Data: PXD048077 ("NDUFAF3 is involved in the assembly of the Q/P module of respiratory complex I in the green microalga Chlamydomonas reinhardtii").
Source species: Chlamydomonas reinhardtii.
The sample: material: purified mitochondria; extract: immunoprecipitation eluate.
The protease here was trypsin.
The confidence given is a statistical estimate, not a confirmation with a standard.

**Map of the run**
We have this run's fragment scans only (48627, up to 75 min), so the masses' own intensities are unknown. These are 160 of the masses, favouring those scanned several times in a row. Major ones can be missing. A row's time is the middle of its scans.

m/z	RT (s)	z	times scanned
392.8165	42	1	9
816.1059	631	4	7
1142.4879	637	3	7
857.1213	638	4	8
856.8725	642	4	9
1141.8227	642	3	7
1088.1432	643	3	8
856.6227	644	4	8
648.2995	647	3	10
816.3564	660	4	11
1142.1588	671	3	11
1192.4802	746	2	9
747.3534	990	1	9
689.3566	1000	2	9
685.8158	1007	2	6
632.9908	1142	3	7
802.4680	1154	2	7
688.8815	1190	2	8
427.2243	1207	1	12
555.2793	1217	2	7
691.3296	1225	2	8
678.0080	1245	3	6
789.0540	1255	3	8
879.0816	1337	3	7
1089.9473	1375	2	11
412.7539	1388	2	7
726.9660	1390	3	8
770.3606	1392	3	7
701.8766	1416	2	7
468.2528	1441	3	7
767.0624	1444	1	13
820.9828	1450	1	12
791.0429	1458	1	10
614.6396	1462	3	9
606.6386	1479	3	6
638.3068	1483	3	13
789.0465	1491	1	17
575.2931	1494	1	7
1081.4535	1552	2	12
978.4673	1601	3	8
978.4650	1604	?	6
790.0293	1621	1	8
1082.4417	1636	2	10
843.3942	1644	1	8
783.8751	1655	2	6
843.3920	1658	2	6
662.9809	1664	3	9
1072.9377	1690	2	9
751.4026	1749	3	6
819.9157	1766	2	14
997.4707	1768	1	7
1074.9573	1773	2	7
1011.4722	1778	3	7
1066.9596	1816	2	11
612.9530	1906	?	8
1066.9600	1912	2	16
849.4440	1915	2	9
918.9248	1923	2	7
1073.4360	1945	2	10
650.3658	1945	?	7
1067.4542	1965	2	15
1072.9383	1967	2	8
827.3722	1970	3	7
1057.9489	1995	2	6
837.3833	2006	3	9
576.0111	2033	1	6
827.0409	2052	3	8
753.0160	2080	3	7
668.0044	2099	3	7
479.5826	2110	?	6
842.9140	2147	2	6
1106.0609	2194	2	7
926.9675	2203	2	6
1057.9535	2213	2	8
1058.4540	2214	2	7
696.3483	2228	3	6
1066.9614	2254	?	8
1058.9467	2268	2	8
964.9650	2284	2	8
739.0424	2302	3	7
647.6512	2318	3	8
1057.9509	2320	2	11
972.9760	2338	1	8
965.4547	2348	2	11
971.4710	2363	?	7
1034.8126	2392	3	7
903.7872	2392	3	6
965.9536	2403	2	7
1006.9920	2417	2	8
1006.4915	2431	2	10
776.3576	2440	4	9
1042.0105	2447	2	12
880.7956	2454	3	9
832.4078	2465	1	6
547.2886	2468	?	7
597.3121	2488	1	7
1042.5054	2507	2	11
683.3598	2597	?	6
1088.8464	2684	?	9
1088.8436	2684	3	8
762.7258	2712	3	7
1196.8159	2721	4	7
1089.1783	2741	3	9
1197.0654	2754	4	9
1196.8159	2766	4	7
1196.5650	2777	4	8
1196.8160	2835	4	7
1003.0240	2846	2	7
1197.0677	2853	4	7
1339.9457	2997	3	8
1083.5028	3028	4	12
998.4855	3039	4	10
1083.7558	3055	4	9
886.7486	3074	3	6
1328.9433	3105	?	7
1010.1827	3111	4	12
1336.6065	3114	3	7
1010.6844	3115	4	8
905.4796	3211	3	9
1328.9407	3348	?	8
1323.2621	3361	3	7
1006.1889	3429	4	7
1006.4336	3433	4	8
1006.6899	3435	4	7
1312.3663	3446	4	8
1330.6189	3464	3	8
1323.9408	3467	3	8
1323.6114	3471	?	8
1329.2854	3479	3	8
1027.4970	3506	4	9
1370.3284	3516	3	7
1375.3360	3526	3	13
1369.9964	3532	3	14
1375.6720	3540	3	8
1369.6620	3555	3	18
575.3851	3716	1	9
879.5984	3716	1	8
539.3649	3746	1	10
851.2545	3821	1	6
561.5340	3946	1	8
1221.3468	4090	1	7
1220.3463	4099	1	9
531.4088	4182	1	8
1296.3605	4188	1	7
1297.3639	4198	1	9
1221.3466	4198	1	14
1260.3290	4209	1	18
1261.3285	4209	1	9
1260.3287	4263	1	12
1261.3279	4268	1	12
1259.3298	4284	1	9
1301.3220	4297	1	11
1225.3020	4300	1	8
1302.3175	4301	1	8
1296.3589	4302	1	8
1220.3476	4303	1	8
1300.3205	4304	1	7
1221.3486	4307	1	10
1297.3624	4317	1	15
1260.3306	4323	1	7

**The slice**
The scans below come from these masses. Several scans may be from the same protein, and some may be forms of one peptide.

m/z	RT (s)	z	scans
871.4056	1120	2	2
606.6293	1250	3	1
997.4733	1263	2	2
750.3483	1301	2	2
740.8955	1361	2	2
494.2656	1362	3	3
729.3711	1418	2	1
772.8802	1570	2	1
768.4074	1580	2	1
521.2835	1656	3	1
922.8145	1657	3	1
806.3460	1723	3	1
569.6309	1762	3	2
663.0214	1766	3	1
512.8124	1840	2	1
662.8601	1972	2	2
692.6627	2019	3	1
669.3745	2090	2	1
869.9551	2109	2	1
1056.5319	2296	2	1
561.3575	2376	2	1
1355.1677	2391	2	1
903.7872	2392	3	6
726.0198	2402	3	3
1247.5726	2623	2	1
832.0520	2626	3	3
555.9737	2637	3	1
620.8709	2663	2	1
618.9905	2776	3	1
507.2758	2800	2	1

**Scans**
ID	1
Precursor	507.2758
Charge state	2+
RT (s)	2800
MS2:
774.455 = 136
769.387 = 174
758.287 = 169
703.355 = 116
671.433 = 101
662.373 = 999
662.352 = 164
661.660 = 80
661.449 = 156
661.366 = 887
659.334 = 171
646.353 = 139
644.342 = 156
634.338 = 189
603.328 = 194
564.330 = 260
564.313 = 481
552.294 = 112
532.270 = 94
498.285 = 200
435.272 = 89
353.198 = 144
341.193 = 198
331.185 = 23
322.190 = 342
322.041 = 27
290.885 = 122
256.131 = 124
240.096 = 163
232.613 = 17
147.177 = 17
Fragment ions: y2 322.19; y3 435.27; y4 564.31; y5 661.37; y5++ 331.19; y6 774.46; b2 240.10; y5-NH3 644.34
Putative IDs:
1. [-17.0265]-QQLPELFR (99%)
Protein: Acyl-CoA dehydrogenase (CHLRE_16g675850v5, A0A2K3CVE5)

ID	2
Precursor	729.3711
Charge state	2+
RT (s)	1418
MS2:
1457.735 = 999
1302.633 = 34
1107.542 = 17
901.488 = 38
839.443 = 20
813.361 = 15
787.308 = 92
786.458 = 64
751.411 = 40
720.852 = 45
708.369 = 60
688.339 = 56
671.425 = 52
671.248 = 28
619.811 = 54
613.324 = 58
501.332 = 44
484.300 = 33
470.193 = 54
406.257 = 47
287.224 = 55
Fragment ions: y4 501.33; y6 671.43; y7 786.46; y8 901.49; b7 787.31; y4-NH3 484.30; p-NH3++ 720.85; p 1457.74
Putative IDs:
1. NAELEDDVAGLRR (90%)
Protein: Flagellar WD repeat-containing protein Pf20 (PF20, P93107)

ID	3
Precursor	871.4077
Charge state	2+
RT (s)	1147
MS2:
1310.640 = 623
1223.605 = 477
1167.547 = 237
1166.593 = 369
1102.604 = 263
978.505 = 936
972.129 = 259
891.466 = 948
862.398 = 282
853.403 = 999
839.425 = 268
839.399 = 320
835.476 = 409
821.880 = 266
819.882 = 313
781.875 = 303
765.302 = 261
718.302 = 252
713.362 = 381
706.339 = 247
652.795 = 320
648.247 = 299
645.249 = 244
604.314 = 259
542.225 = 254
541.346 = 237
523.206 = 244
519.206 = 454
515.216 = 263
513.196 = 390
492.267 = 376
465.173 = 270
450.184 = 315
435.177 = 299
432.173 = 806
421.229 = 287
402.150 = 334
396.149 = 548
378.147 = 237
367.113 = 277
Fragment ions: y8 891.47; y9 978.51; y11 1166.59; y12 1223.61; y13 1310.64; b5 432.17; b6 519.21; y5-CH4SO 541.35; b8-H2O 645.25; p-H2O++ 862.40
Putative IDs:
1. SGEGTSGSTSGTQLGM[+15.9949]LR (90%)
Protein: Large ribosomal subunit protein bL25 beta domain-containing protein (CHLRE_02g081450v5, A0A2K3E0K7)

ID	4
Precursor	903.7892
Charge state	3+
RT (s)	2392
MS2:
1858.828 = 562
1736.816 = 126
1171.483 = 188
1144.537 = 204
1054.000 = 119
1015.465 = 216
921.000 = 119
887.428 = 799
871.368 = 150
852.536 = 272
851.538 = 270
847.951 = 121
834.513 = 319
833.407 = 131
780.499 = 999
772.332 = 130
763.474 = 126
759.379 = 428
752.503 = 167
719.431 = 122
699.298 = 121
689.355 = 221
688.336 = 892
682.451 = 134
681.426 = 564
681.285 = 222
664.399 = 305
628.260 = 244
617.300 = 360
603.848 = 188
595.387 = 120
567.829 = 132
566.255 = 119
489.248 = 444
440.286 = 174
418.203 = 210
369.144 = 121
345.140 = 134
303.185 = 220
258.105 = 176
Fragment ions: y4 418.20; y5 489.25; y6 617.30; y7 688.34; y8 759.38; y9 887.43; y12 1144.54; y20 1858.83; b6 681.43; b7 780.50; b8 851.54; b6-NH3 664.40; b7-NH3 763.47; b8-NH3 834.51; a7 752.50; AASD internal 345.14; LNLV internal 440.29; b8 iso1 852.54
Putative IDs:
1. VLQLNLVAPDAAASDSGAEQAAQADAGR (90%)
Protein: Large ribosomal subunit protein bL25 beta domain-containing protein (CHLRE_02g081450v5, A0A2K3E0K7)

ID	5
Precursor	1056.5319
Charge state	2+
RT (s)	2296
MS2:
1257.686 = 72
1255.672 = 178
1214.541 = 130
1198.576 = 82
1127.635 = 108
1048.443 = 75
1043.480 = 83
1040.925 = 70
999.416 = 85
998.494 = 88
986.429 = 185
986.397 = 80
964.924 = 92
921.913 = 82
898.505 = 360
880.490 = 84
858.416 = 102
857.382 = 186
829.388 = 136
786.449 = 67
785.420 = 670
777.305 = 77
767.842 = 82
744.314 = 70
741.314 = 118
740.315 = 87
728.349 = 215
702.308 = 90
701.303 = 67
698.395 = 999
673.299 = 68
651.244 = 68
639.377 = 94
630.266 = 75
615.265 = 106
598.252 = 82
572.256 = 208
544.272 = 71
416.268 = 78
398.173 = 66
Fragment ions: y3 416.27; y6 698.40; y7 785.42; y8 898.51; y11 1255.67; b5 572.26; b6 701.30; b8 857.38; b9 986.43; b11 1214.54; y8-H2O 880.49; b7-H2O 740.32; a6 673.30; a8 829.39
Putative IDs:
1. ELAEEEGVEEVLSPGQQLR (90%)
Protein: Thioesterase domain-containing protein (CHLRE_16g677250v5, A0A2K3CVA8)

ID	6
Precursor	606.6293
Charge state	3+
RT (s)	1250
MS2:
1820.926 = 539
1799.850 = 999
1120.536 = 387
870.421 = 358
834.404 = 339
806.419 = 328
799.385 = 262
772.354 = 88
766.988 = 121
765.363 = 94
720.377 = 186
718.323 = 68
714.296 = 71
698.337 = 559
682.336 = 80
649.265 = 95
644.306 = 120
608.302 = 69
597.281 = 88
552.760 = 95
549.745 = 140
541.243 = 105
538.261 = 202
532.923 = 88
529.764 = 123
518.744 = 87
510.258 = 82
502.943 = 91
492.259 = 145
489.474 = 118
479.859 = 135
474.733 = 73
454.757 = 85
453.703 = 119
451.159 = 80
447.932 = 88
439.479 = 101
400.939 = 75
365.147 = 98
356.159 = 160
Fragment ions: y4 510.26; y5 597.28; y6 698.34; y7 799.39; y8 870.42; b4 492.26; b6 720.38; b8 834.40; b9++ 474.73; b11 1120.54; y11-NH3++ 541.24; a8 806.42
Putative IDs:
1. YRTADLGGNATTSDFTK (99%)
Protein: Isopropylmalate dehydrogenase-like domain-containing protein (CHLRE_02g143250v5, A0A2K3E3Z0)

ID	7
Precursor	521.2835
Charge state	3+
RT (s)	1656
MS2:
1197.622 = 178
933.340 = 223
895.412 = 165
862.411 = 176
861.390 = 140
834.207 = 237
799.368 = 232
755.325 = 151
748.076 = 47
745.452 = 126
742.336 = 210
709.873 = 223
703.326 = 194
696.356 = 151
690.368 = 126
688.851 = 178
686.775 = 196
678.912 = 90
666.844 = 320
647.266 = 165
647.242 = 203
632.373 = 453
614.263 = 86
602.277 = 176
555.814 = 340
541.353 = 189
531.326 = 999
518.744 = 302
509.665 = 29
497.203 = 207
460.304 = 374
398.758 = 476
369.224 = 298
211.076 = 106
Fragment ions: y5 531.33; y6 632.37; y7 745.45; y14++ 696.36; b7 602.28; b8 703.33; b9-H2O 799.37
Putative IDs:
1. AVASSDATNITATIAR (90%)
Protein: Acyl-CoA dehydrogenase (CHLRE_16g675850v5, A0A2K3CVE5)

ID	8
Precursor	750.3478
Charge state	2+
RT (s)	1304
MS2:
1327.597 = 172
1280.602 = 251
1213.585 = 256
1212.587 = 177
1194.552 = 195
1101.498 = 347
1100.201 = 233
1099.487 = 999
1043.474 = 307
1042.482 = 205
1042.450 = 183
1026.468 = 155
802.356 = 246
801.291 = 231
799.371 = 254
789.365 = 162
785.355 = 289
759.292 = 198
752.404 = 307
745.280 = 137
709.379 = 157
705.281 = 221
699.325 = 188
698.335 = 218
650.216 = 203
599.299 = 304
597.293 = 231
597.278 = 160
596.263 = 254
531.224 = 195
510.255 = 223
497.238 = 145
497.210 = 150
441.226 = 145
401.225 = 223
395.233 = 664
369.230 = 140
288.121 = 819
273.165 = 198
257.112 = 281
Relative to scan 6, the neutral mass is about 318.19 Da lighter. Shared peaks include that scan's y4, y5, y6 and y7. Shifted by that mass: scan 6's b11 to 802.36 (b9 here).
Fragment ions: y3 395.23; y4 510.26; y5 597.29; y6 698.34; y7 799.37; y10 1042.48; y11 1099.49; y12 1212.59; y13 1327.60; b3 288.12; b9 802.36; y12-H2O 1194.55; b6-H2O 497.24; y12 iso1 1213.59
Putative IDs:
1. TADLGGN[+0.9840]ATTSDFTK (95%)
Protein: Isopropylmalate dehydrogenase-like domain-containing protein (CHLRE_02g143250v5, A0A2K3E3Z0)

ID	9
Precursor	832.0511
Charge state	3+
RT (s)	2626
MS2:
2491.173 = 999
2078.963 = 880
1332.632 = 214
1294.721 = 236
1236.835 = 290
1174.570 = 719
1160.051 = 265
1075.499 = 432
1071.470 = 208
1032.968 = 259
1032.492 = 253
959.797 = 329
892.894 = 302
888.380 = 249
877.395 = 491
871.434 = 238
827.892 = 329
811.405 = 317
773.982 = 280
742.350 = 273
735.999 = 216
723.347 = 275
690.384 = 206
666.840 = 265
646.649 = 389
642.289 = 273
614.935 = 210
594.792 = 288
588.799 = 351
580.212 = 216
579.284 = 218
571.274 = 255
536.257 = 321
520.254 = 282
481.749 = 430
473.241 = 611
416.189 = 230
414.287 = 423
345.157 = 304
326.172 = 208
Fragment ions: y6 690.38; y9++ 481.75; y11 1174.57; y13 1332.63; y13++ 666.84; y16++ 877.40; y19 2078.96; y20++ 1075.50; b3 345.16; b4 416.19; b6 642.29; y9-NH3++ 473.24; y11-NH3++ 579.28; b7-H2O 723.35; PEV internal 326.17
Putative IDs:
1. SAWAPEVFNC[+57.0215]SAPDTGNMEVLAK (90%)
Protein: Acyl-CoA dehydrogenase (CHLRE_16g675850v5, A0A2K3CVE5)

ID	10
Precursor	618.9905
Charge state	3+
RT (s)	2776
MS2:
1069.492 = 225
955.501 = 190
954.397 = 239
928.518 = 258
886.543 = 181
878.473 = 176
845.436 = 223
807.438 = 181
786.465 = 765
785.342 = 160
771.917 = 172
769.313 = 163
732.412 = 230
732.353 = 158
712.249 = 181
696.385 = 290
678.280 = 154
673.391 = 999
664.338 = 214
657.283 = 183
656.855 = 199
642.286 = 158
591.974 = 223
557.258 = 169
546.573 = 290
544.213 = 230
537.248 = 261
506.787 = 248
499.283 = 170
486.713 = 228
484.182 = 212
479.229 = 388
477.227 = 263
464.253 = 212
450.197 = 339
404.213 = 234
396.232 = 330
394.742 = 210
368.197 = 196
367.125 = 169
Fragment ions: y4 404.21; y7 673.39; y8 786.47; b6 657.28; b7 785.34; b10 1069.49; y5-H2O 499.28
Putative IDs:
1. QEGDNIQNAVLGVIAEGK (90%)
Protein: Isopropylmalate dehydrogenase-like domain-containing protein (CHLRE_02g143250v5, A0A2K3E3Z0)

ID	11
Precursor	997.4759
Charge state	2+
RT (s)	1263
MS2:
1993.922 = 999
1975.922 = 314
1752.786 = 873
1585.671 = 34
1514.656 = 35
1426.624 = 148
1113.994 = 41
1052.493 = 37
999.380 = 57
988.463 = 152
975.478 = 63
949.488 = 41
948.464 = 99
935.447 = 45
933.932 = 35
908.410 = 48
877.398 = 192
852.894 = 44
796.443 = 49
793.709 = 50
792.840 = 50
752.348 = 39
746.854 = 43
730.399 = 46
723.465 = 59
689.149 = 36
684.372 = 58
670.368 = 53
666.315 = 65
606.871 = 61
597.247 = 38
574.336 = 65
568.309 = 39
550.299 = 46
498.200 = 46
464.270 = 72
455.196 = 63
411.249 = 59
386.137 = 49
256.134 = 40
Fragment ions: y4 464.27; y6 666.32; y16 1426.62; y18++ 792.84; y20 1752.79; b6 568.31; b6-H2O 550.30; b9-NH3 752.35; p-H2O++ 988.46; p 1993.92
Putative IDs:
1. QLPAASGSGSSSSGPGSDAAFR (60%)
Protein: Uncharacterized protein (CHLRE_03g211745v5, A0A2K3DZZ3), if the peptide is right

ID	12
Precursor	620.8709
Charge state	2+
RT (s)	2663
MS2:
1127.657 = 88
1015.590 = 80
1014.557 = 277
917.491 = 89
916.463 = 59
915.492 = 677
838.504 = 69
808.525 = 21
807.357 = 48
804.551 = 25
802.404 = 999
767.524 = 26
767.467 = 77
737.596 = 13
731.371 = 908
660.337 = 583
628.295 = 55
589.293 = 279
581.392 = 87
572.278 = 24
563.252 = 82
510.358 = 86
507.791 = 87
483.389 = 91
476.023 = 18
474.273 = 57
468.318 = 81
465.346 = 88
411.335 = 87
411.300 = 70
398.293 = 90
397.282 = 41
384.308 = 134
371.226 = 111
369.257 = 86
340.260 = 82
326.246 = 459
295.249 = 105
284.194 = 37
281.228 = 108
Fragment ions: y4 474.27; y5 589.29; y6 660.34; y7 731.37; y8 802.40; y9 915.49; y10 1014.56; y10++ 507.79; y11 1127.66; b3 326.25; b5 510.36; b6 581.39; b8 767.47; b9 838.50; y5-NH3 572.28; LVLA internal 397.28
Putative IDs:
1. LLVLAAADALDR (99%)
Protein: Acyl-CoA dehydrogenase (CHLRE_16g675850v5, A0A2K3CVE5)

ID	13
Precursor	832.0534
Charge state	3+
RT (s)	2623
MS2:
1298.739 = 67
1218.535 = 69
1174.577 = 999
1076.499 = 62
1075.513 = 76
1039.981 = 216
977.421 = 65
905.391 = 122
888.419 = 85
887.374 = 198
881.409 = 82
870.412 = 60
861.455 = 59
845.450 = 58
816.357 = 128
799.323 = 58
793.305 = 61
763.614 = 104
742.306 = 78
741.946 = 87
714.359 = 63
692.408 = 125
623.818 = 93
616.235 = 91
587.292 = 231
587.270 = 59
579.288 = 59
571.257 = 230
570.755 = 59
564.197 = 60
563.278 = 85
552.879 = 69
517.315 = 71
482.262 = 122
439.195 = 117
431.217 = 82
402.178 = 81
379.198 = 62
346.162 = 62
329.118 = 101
Fragment ions: y8 861.46; y11 1174.58; y19++ 1039.98; y20++ 1075.51; b8 888.42; y11-NH3++ 579.29; b8-H2O 870.41
Putative IDs:
1. SAWAPEVFNC[+57.0215]SAPDTGNMEVLAK (60%)
Protein: Acyl-CoA dehydrogenase (CHLRE_16g675850v5, A0A2K3CVE5), if the peptide is right

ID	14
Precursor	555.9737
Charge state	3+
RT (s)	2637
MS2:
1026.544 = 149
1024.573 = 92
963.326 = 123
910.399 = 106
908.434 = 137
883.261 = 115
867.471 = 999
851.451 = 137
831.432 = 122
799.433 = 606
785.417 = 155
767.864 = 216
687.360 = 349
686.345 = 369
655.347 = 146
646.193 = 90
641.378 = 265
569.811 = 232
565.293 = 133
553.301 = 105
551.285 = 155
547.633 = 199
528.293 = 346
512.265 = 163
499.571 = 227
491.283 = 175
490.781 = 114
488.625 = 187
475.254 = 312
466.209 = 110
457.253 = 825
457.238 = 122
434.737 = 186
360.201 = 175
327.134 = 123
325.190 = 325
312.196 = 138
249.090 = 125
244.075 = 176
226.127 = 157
Fragment ions: y3 360.20; y4 457.25; y5 528.29; y6 641.38; y8 867.47; y9++ 490.78; b4 475.25; b6 686.35; b7 799.43; b4-H2O 457.24; PNL internal 325.19; PNLPE internal 551.29
Putative IDs:
1. VFLDPNLPELAPGQR (99%)
Protein: Acyl-CoA dehydrogenase (CHLRE_16g675850v5, A0A2K3CVE5)

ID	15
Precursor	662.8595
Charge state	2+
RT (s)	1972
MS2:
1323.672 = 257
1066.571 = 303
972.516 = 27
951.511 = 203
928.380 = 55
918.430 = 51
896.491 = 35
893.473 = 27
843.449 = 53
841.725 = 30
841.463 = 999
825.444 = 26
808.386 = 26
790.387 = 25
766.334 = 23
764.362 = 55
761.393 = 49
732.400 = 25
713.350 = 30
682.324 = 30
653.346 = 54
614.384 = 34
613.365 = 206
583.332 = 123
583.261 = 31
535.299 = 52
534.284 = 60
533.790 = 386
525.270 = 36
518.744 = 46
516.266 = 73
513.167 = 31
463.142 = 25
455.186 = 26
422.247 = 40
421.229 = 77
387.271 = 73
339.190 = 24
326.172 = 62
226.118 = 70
Fragment ions: y3 387.27; y5 613.37; y7 841.46; y7++ 421.23; y9 1066.57; y9++ 533.79; y10++ 583.33; y8-H2O 951.51; y9-NH3++ 525.27; b8-H2O 790.39; p-H2O++ 653.35; PQ internal 226.12; PEV internal 326.17
Putative IDs:
1. ASVPQPMPEVLR selected as M+1 (85%)
Protein: Acyl-CoA dehydrogenase (CHLRE_16g675850v5, A0A2K3CVE5)

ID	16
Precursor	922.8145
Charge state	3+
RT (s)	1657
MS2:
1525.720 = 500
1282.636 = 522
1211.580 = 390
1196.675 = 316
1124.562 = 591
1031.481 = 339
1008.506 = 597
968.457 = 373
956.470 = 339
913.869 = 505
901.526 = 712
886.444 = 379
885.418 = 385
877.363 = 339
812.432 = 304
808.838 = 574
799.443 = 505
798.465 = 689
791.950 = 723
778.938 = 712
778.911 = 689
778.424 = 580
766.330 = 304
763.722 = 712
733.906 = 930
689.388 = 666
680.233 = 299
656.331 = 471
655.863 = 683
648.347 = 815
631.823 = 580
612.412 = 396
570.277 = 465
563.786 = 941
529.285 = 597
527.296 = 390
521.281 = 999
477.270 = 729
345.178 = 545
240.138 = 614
Fragment ions: y9 885.42; y10 956.47; y12 1124.56; y13 1211.58; y14 1282.64; y17 1525.72; b13++ 521.28; b19++ 778.42; b16-NH3++ 648.35; b18-H2O++ 733.91; TATA internal 345.18
Putative IDs:
1. KAAAAATAAATAAVTATAASPAAPADSAKPAE (60%)
Protein: Uncharacterized protein (CHLRE_10g459400v5, A8I0Y9), if the peptide is right

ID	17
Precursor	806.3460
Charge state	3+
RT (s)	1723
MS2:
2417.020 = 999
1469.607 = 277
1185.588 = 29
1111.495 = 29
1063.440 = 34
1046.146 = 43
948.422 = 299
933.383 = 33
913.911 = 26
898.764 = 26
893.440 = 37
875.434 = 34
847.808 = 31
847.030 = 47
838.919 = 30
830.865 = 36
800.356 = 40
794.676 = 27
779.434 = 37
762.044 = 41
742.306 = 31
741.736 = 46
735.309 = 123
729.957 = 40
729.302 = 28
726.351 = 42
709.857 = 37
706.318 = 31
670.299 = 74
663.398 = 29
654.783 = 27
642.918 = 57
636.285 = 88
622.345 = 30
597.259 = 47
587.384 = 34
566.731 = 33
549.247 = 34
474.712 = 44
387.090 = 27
Fragment ions: y4 549.25; y5 636.29; y8 948.42; y8++ 474.71; y9 1063.44; b12 1469.61; b12++ 735.31; y10-NH3++ 597.26; b3-NH3 387.09; b6-H2O 742.31; b9-H2O++ 566.73; p 2417.02
Putative IDs:
1. C[+57.0215]QDEVKDQFGFDPSQSDQMR (60%)
Protein: Uncharacterized protein (CHLRE_12g551900v5, A8IYJ5), if the peptide is right

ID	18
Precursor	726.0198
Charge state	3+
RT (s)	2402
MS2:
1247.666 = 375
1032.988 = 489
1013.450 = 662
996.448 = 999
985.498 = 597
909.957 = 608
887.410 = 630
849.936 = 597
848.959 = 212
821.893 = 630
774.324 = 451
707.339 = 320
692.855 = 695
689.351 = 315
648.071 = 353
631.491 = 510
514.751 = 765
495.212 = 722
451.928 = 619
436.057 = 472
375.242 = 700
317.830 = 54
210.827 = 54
Fragment ions: y9 985.50; y12++ 692.86; y14++ 821.89; y15++ 887.41; y17++ 996.45; b9++ 514.75
Putative IDs:
1. LAAFMEEHVYPAEEALEAR (90%)
Protein: Acyl-CoA dehydrogenase (CHLRE_16g675850v5, A0A2K3CVE5)

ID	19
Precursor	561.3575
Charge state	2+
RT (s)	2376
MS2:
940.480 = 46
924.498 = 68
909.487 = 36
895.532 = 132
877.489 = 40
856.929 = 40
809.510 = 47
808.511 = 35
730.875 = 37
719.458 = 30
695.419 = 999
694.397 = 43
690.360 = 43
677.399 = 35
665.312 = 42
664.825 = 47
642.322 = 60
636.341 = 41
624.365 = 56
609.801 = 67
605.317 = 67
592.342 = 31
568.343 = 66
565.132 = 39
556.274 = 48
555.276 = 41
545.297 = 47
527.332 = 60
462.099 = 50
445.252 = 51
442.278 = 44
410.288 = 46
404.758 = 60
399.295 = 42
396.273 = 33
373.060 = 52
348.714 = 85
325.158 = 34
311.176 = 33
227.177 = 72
Fragment ions: y5 527.33; y7 695.42; y8 808.51; y8++ 404.76; y9 895.53; b2 227.18; b8-H2O 719.46
Putative IDs:
1. IISIPAAALPR (90%)
Protein: 6-phosphogluconolactonase (CHLRE_01g034400v5, A0A2K3E6Y0)

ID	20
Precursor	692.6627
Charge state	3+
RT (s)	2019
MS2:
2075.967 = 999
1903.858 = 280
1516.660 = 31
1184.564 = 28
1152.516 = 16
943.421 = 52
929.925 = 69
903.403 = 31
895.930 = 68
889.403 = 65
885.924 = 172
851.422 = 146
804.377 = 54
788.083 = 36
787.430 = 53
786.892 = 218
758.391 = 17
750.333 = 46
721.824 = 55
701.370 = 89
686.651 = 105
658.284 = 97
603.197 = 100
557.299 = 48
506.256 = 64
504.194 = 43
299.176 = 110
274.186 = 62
Fragment ions: y2 274.19; y13++ 758.39; y14++ 786.89; y15++ 851.42; y17 1903.86; b5 504.19; y16-H2O++ 885.92; y17-H2O++ 943.42; p-H2O+++ 686.65; p 2075.97
Putative IDs:
1. ATDSEGDGDLSSDRIPWVR (90%)
Protein: Thioesterase domain-containing protein (CHLRE_16g677250v5, A0A2K3CVA8)

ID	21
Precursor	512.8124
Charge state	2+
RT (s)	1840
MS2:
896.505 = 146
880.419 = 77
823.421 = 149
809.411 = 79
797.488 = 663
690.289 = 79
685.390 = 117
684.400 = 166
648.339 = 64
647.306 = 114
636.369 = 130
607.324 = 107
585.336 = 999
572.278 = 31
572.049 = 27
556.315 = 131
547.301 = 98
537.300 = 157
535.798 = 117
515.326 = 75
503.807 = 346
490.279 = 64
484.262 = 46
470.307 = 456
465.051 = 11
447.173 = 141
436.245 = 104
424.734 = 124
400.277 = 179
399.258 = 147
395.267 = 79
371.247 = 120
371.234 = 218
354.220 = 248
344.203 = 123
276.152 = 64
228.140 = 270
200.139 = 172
Fragment ions: y3 371.23; y4 470.31; y5 585.34; y6 684.40; y7 797.49; y3-NH3 354.22; b5-H2O 537.30; b6-H2O 636.37; a2 200.14; p-H2O++ 503.81
Putative IDs:
1. QVLVDVPVR (99%)
Protein: Large ribosomal subunit protein bL25 beta domain-containing protein (CHLRE_02g081450v5, A0A2K3E0K7)

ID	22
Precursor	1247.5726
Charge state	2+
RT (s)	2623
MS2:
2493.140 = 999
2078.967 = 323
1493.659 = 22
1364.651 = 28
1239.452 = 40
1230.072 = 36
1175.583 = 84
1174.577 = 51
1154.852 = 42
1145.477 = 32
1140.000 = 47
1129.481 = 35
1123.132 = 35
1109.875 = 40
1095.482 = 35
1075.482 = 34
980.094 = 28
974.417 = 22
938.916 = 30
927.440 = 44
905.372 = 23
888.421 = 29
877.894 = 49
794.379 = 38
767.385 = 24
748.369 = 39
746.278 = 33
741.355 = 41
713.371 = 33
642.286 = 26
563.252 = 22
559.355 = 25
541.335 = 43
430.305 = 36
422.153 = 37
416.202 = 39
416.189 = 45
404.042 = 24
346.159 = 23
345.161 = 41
The same neutral mass as scan 9, at another charge and at about the same time. The peaks in common include scan 9's b3, b4, b6, y11, y19 and y20++.
Fragment ions: y4 430.31; y5 559.36; y11 1174.58; y19 2078.97; y20++ 1075.48; b3 345.16; b4 416.19; b6 642.29; b7 741.36; b8 888.42; y5-H2O 541.34; b10-NH3 1145.48
Putative IDs:
1. SAWAPEVFNC[+57.0215]SAPDTGNMEVLAK (90%)
Protein: Acyl-CoA dehydrogenase (CHLRE_16g675850v5, A0A2K3CVE5)

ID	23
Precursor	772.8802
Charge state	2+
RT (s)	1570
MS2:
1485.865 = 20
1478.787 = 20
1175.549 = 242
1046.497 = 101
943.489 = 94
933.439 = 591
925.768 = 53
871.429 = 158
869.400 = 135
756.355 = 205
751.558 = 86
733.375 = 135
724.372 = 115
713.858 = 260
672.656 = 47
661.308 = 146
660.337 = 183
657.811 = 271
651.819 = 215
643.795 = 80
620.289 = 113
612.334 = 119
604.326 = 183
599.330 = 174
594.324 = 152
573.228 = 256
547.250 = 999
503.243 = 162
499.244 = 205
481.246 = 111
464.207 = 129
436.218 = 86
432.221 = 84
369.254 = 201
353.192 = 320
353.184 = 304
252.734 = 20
Fragment ions: y4 432.22; y5 547.25; y6 660.34; y9 933.44; y10 1046.50; y12++ 651.82; b4 499.24; b5 612.33; b3-H2O 353.18; b4-H2O 481.25; b5-H2O 594.32
Putative IDs:
1. ELQQLEGSLN[+0.9840]DAAR (90%)
Protein: Large ribosomal subunit protein bL25 beta domain-containing protein (CHLRE_02g081450v5, A0A2K3E0K7)

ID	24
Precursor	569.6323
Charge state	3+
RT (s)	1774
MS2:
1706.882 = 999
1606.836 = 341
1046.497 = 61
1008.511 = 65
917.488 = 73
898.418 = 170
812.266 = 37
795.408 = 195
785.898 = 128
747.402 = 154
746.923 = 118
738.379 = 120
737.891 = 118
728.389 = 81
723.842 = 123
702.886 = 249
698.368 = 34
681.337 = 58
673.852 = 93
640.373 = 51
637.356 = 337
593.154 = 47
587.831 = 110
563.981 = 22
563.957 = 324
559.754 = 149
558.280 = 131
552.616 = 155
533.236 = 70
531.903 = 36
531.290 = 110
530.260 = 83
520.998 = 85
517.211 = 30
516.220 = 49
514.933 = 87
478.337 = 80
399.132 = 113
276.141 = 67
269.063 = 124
Fragment ions: y8 917.49; y11++ 637.36; b5 533.24; p-NH3+++ 563.96
Putative IDs:
1. TNSMVTRENLDSVLK (90%)
Protein: Isopropylmalate dehydrogenase-like domain-containing protein (CHLRE_02g143250v5, A0A2K3E3Z0)

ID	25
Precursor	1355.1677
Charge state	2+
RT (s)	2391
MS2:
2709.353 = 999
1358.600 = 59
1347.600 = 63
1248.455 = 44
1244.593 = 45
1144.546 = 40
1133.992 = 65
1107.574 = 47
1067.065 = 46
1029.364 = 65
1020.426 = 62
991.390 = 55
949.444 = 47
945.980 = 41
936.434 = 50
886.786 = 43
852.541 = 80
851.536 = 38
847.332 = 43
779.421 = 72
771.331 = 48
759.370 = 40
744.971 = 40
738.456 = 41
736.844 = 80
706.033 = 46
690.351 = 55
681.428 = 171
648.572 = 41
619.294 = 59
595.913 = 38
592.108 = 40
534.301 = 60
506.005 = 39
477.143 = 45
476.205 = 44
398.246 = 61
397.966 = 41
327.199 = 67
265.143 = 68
Same neutral mass as scan 4, at another charge and at about the same time. The peaks in common include scan 4's b6, b8, y8 and y12.
Fragment ions: y8 759.37; y12 1144.55; b6 681.43; b8 851.54; p 2709.35
Putative IDs:
1. VLQLNLVAPDAAASDSGAEQAAQADAGR (60%)
Protein: Large ribosomal subunit protein bL25 beta domain-containing protein (CHLRE_02g081450v5, A0A2K3E0K7), if the peptide is right

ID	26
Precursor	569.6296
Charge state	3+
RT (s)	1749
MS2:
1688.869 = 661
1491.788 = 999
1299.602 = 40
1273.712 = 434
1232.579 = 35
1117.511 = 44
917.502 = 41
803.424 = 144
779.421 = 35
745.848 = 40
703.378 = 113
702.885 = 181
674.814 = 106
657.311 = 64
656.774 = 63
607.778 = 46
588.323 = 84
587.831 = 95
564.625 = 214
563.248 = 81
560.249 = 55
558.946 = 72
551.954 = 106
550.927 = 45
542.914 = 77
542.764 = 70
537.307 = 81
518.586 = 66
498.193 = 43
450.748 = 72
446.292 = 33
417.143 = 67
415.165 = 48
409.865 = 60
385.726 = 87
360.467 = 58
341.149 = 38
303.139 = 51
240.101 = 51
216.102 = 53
Fragment ions: y4 446.29; y8 917.50; y9++ 537.31; y10++ 587.83; y11 1273.71; y12++ 702.89; y13 1491.79; y14++ 803.42; b2 216.10; b12++ 674.81; y7-H2O++ 385.73; y8-NH3++ 450.75; b4-NH3 417.14
Putative IDs:
1. TNSMVTRENLDSVLK (99%)
Protein: Isopropylmalate dehydrogenase-like domain-containing protein (CHLRE_02g143250v5, A0A2K3E3Z0)

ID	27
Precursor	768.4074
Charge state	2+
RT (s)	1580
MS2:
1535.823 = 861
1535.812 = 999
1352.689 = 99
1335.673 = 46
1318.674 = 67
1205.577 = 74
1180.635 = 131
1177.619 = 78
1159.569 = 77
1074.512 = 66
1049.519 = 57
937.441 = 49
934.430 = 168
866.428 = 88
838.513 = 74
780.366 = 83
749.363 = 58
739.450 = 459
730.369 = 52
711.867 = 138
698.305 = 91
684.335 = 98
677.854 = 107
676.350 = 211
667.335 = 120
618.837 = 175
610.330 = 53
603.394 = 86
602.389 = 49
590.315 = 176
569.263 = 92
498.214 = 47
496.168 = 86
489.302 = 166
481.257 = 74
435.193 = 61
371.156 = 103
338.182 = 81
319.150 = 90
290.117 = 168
Fragment ions: y5 489.30; y6 602.39; y7 739.45; y8 838.51; y11++ 590.32; y12++ 618.84; y13++ 676.35; y14++ 711.87; b6 569.26; b7 698.31; b9 934.43; b12 1205.58; b13 1318.67; y12-NH3++ 610.33; y13-H2O++ 667.34; p 1535.81
Putative IDs:
1. IADGPDEVHLGTIAK (99%)
Protein: Acyl-CoA dehydrogenase (CHLRE_16g675850v5, A0A2K3CVE5)

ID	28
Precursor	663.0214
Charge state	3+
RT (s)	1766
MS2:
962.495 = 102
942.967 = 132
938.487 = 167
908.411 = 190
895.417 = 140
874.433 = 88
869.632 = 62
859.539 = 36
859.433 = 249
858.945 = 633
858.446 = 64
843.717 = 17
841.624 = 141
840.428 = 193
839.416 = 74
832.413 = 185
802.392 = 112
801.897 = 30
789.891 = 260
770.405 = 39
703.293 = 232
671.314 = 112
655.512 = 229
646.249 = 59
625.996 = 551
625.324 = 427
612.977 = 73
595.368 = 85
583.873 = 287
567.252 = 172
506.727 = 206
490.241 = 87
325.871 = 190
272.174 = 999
Fragment ions: y2 272.17; y7 770.41; y13++ 789.89; y16+++ 625.32; b5 595.37; b7 839.42; b15++ 858.45
Putative IDs:
1. IPVVWDEQHIGKTPDPR (90%)
Protein: Isopropylmalate dehydrogenase-like domain-containing protein (CHLRE_02g143250v5, A0A2K3E3Z0)

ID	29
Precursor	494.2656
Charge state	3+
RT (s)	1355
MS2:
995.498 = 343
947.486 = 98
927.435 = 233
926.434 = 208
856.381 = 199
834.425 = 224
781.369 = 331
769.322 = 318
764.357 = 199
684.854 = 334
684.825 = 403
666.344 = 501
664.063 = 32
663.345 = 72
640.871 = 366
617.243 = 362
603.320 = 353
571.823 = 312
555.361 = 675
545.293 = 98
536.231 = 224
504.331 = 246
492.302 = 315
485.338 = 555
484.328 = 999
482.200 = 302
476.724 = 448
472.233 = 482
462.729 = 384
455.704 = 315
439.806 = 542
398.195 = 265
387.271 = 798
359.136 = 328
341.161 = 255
Fragment ions: y3 387.27; y4 484.33; y5 555.36; y8 947.49; b7 926.43; YEKD internal 536.23; b7 iso1 927.44
Putative IDs:
1. LYEKDYNAPVLR (90%)
Protein: Large ribosomal subunit protein bL25 beta domain-containing protein (CHLRE_02g081450v5, A0A2K3E0K7)

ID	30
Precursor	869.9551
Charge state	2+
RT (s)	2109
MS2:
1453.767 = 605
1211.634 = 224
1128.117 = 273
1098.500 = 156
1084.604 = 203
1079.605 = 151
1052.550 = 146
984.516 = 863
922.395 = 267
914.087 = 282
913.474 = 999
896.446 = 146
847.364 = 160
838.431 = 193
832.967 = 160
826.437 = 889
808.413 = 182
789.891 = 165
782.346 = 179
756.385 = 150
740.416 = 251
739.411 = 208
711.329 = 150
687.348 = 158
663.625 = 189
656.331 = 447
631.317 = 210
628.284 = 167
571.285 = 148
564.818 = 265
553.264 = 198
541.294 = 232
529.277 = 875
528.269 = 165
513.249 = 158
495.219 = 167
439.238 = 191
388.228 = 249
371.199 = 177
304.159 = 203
Fragment ions: y2 304.16; y5 529.28; y7 739.41; y10 984.52; y12 1211.63; y14 1453.77; b5 528.27; b6 656.33; b8 826.44; b9 913.47; b8-H2O 808.41; b9-NH3 896.45
Putative IDs:
1. VDALEQVASSPLPGAER (99%)
Protein: Flagellar WD repeat-containing protein Pf20 (PF20, P93107)

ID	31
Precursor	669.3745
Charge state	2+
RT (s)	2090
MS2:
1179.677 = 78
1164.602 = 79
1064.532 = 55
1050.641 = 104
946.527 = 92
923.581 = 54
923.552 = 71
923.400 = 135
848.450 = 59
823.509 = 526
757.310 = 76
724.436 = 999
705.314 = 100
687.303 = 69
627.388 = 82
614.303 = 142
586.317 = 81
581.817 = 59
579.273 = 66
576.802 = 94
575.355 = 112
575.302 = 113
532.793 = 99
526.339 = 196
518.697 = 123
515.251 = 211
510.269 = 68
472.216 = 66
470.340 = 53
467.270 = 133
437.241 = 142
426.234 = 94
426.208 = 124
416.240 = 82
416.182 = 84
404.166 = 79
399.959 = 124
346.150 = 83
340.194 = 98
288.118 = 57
Fragment ions: y5 627.39; y6 724.44; y7 823.51; y9 1050.64; y10 1179.68; b3 288.12; b4 416.18; b5 515.25; PPEI internal 437.24
Putative IDs:
1. ASEQVVPPEILR (99%)
Protein: Large ribosomal subunit protein bL25 beta domain-containing protein (CHLRE_02g081450v5, A0A2K3E0K7)

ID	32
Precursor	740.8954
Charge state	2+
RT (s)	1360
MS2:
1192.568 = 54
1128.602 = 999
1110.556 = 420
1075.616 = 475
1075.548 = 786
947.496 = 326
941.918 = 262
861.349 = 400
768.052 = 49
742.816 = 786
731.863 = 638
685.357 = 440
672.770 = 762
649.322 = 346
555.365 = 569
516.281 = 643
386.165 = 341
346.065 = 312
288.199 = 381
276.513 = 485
Fragment ions: y2 288.20; y5 555.37; y8 947.50; b5 649.32; b4-H2O 516.28
Putative IDs:
1. LYEKDYNAPVLR (90%)
Protein: Large ribosomal subunit protein bL25 beta domain-containing protein (CHLRE_02g081450v5, A0A2K3E0K7)

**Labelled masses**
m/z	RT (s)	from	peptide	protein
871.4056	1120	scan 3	SGEGTSGSTSGTQLGM[+15.9949]LR	Large ribosomal subunit protein bL25 beta domain-containing protein (A0A2K3E0K7)
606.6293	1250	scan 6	YRTADLGGNATTSDFTK	Isopropylmalate dehydrogenase-like domain-containing protein (A0A2K3E3Z0)
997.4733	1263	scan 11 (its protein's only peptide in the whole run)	QLPAASGSGSSSSGPGSDAAFR (uncertain)	Uncharacterized protein (A0A2K3DZZ3), if the peptide is right (rests on one peptide)
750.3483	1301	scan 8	TADLGGN[+0.9840]ATTSDFTK	Isopropylmalate dehydrogenase-like domain-containing protein (A0A2K3E3Z0)
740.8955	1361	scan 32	LYEKDYNAPVLR	Large ribosomal subunit protein bL25 beta domain-containing protein (A0A2K3E0K7)
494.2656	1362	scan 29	LYEKDYNAPVLR	Large ribosomal subunit protein bL25 beta domain-containing protein (A0A2K3E0K7)
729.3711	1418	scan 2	NAELEDDVAGLRR	PF20
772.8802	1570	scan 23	ELQQLEGSLN[+0.9840]DAAR	Large ribosomal subunit protein bL25 beta domain-containing protein (A0A2K3E0K7)
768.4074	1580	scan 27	IADGPDEVHLGTIAK	Acyl-CoA dehydrogenase (A0A2K3CVE5)
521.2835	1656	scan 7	AVASSDATNITATIAR	Acyl-CoA dehydrogenase (A0A2K3CVE5)
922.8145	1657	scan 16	KAAAAATAAATAAVTATAASPAAPADSAKPAE (uncertain)	Uncharacterized protein (A8I0Y9), if the peptide is right
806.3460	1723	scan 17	C[+57.0215]QDEVKDQFGFDPSQSDQMR (uncertain)	Uncharacterized protein (A8IYJ5), if the peptide is right
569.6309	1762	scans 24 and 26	TNSMVTRENLDSVLK	Isopropylmalate dehydrogenase-like domain-containing protein (A0A2K3E3Z0)
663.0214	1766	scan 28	IPVVWDEQHIGKTPDPR	Isopropylmalate dehydrogenase-like domain-containing protein (A0A2K3E3Z0)
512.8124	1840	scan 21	QVLVDVPVR	Large ribosomal subunit protein bL25 beta domain-containing protein (A0A2K3E0K7)
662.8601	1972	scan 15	ASVPQPMPEVLR selected as M+1	Acyl-CoA dehydrogenase (A0A2K3CVE5)
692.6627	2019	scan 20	ATDSEGDGDLSSDRIPWVR	Thioesterase domain-containing protein (A0A2K3CVA8)
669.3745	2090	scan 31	ASEQVVPPEILR	Large ribosomal subunit protein bL25 beta domain-containing protein (A0A2K3E0K7)
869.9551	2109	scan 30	VDALEQVASSPLPGAER	PF20
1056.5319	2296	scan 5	ELAEEEGVEEVLSPGQQLR	Thioesterase domain-containing protein (A0A2K3CVA8)
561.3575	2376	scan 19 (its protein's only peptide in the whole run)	IISIPAAALPR	6-phosphogluconolactonase (A0A2K3E6Y0) (rests on one peptide)
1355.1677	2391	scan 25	VLQLNLVAPDAAASDSGAEQAAQADAGR (uncertain)	Large ribosomal subunit protein bL25 beta domain-containing protein (A0A2K3E0K7), if the peptide is right
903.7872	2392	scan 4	VLQLNLVAPDAAASDSGAEQAAQADAGR	Large ribosomal subunit protein bL25 beta domain-containing protein (A0A2K3E0K7)
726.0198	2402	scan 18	LAAFMEEHVYPAEEALEAR	Acyl-CoA dehydrogenase (A0A2K3CVE5)
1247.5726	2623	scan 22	SAWAPEVFNC[+57.0215]SAPDTGNMEVLAK	Acyl-CoA dehydrogenase (A0A2K3CVE5)
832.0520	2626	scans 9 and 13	SAWAPEVFNC[+57.0215]SAPDTGNMEVLAK	Acyl-CoA dehydrogenase (A0A2K3CVE5)
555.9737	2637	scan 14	VFLDPNLPELAPGQR	Acyl-CoA dehydrogenase (A0A2K3CVE5)
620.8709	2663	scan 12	LLVLAAADALDR	Acyl-CoA dehydrogenase (A0A2K3CVE5)
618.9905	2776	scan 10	QEGDNIQNAVLGVIAEGK	Isopropylmalate dehydrogenase-like domain-containing protein (A0A2K3E3Z0)
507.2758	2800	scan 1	[-17.0265]-QQLPELFR	Acyl-CoA dehydrogenase (A0A2K3CVE5)

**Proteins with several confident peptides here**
- Scans 1, 7, 9, 12, 14, 15, 18, 22 and 27: 8 peptides of Acyl-CoA dehydrogenase (CHLRE_16g675850v5, A0A2K3CVE5). These scans cover residues 30-37, 129-143, 191-202, 502-520, 636-658, 687-702, 863-874 and 929-943 of its 979 residues. Scan 13 may belong here too.
- Scans 2 and 30: 2 peptides of Flagellar WD repeat-containing protein Pf20 (PF20, P93107). These scans cover residues 121-133 and 219-235 of its 606 residues.
- Scans 3, 4, 21, 23, 29, 31 and 32: 6 peptides of Large ribosomal subunit protein bL25 beta domain-containing protein (CHLRE_02g081450v5, A0A2K3E0K7). These scans cover residues 58-83, 204-249, 277-285 and 347-358 of its 366 residues. Scan 25 may belong here too.
- Scans 5 and 20: 2 peptides of Thioesterase domain-containing protein (CHLRE_16g677250v5, A0A2K3CVA8). These scans cover residues 81-118 of its 285 residues.
- Scans 6, 8, 10, 24, 26 and 28: 5 peptides of Isopropylmalate dehydrogenase-like domain-containing protein (CHLRE_02g143250v5, A0A2K3E3Z0). These scans cover residues 37-68 and 300-334 of its 341 residues.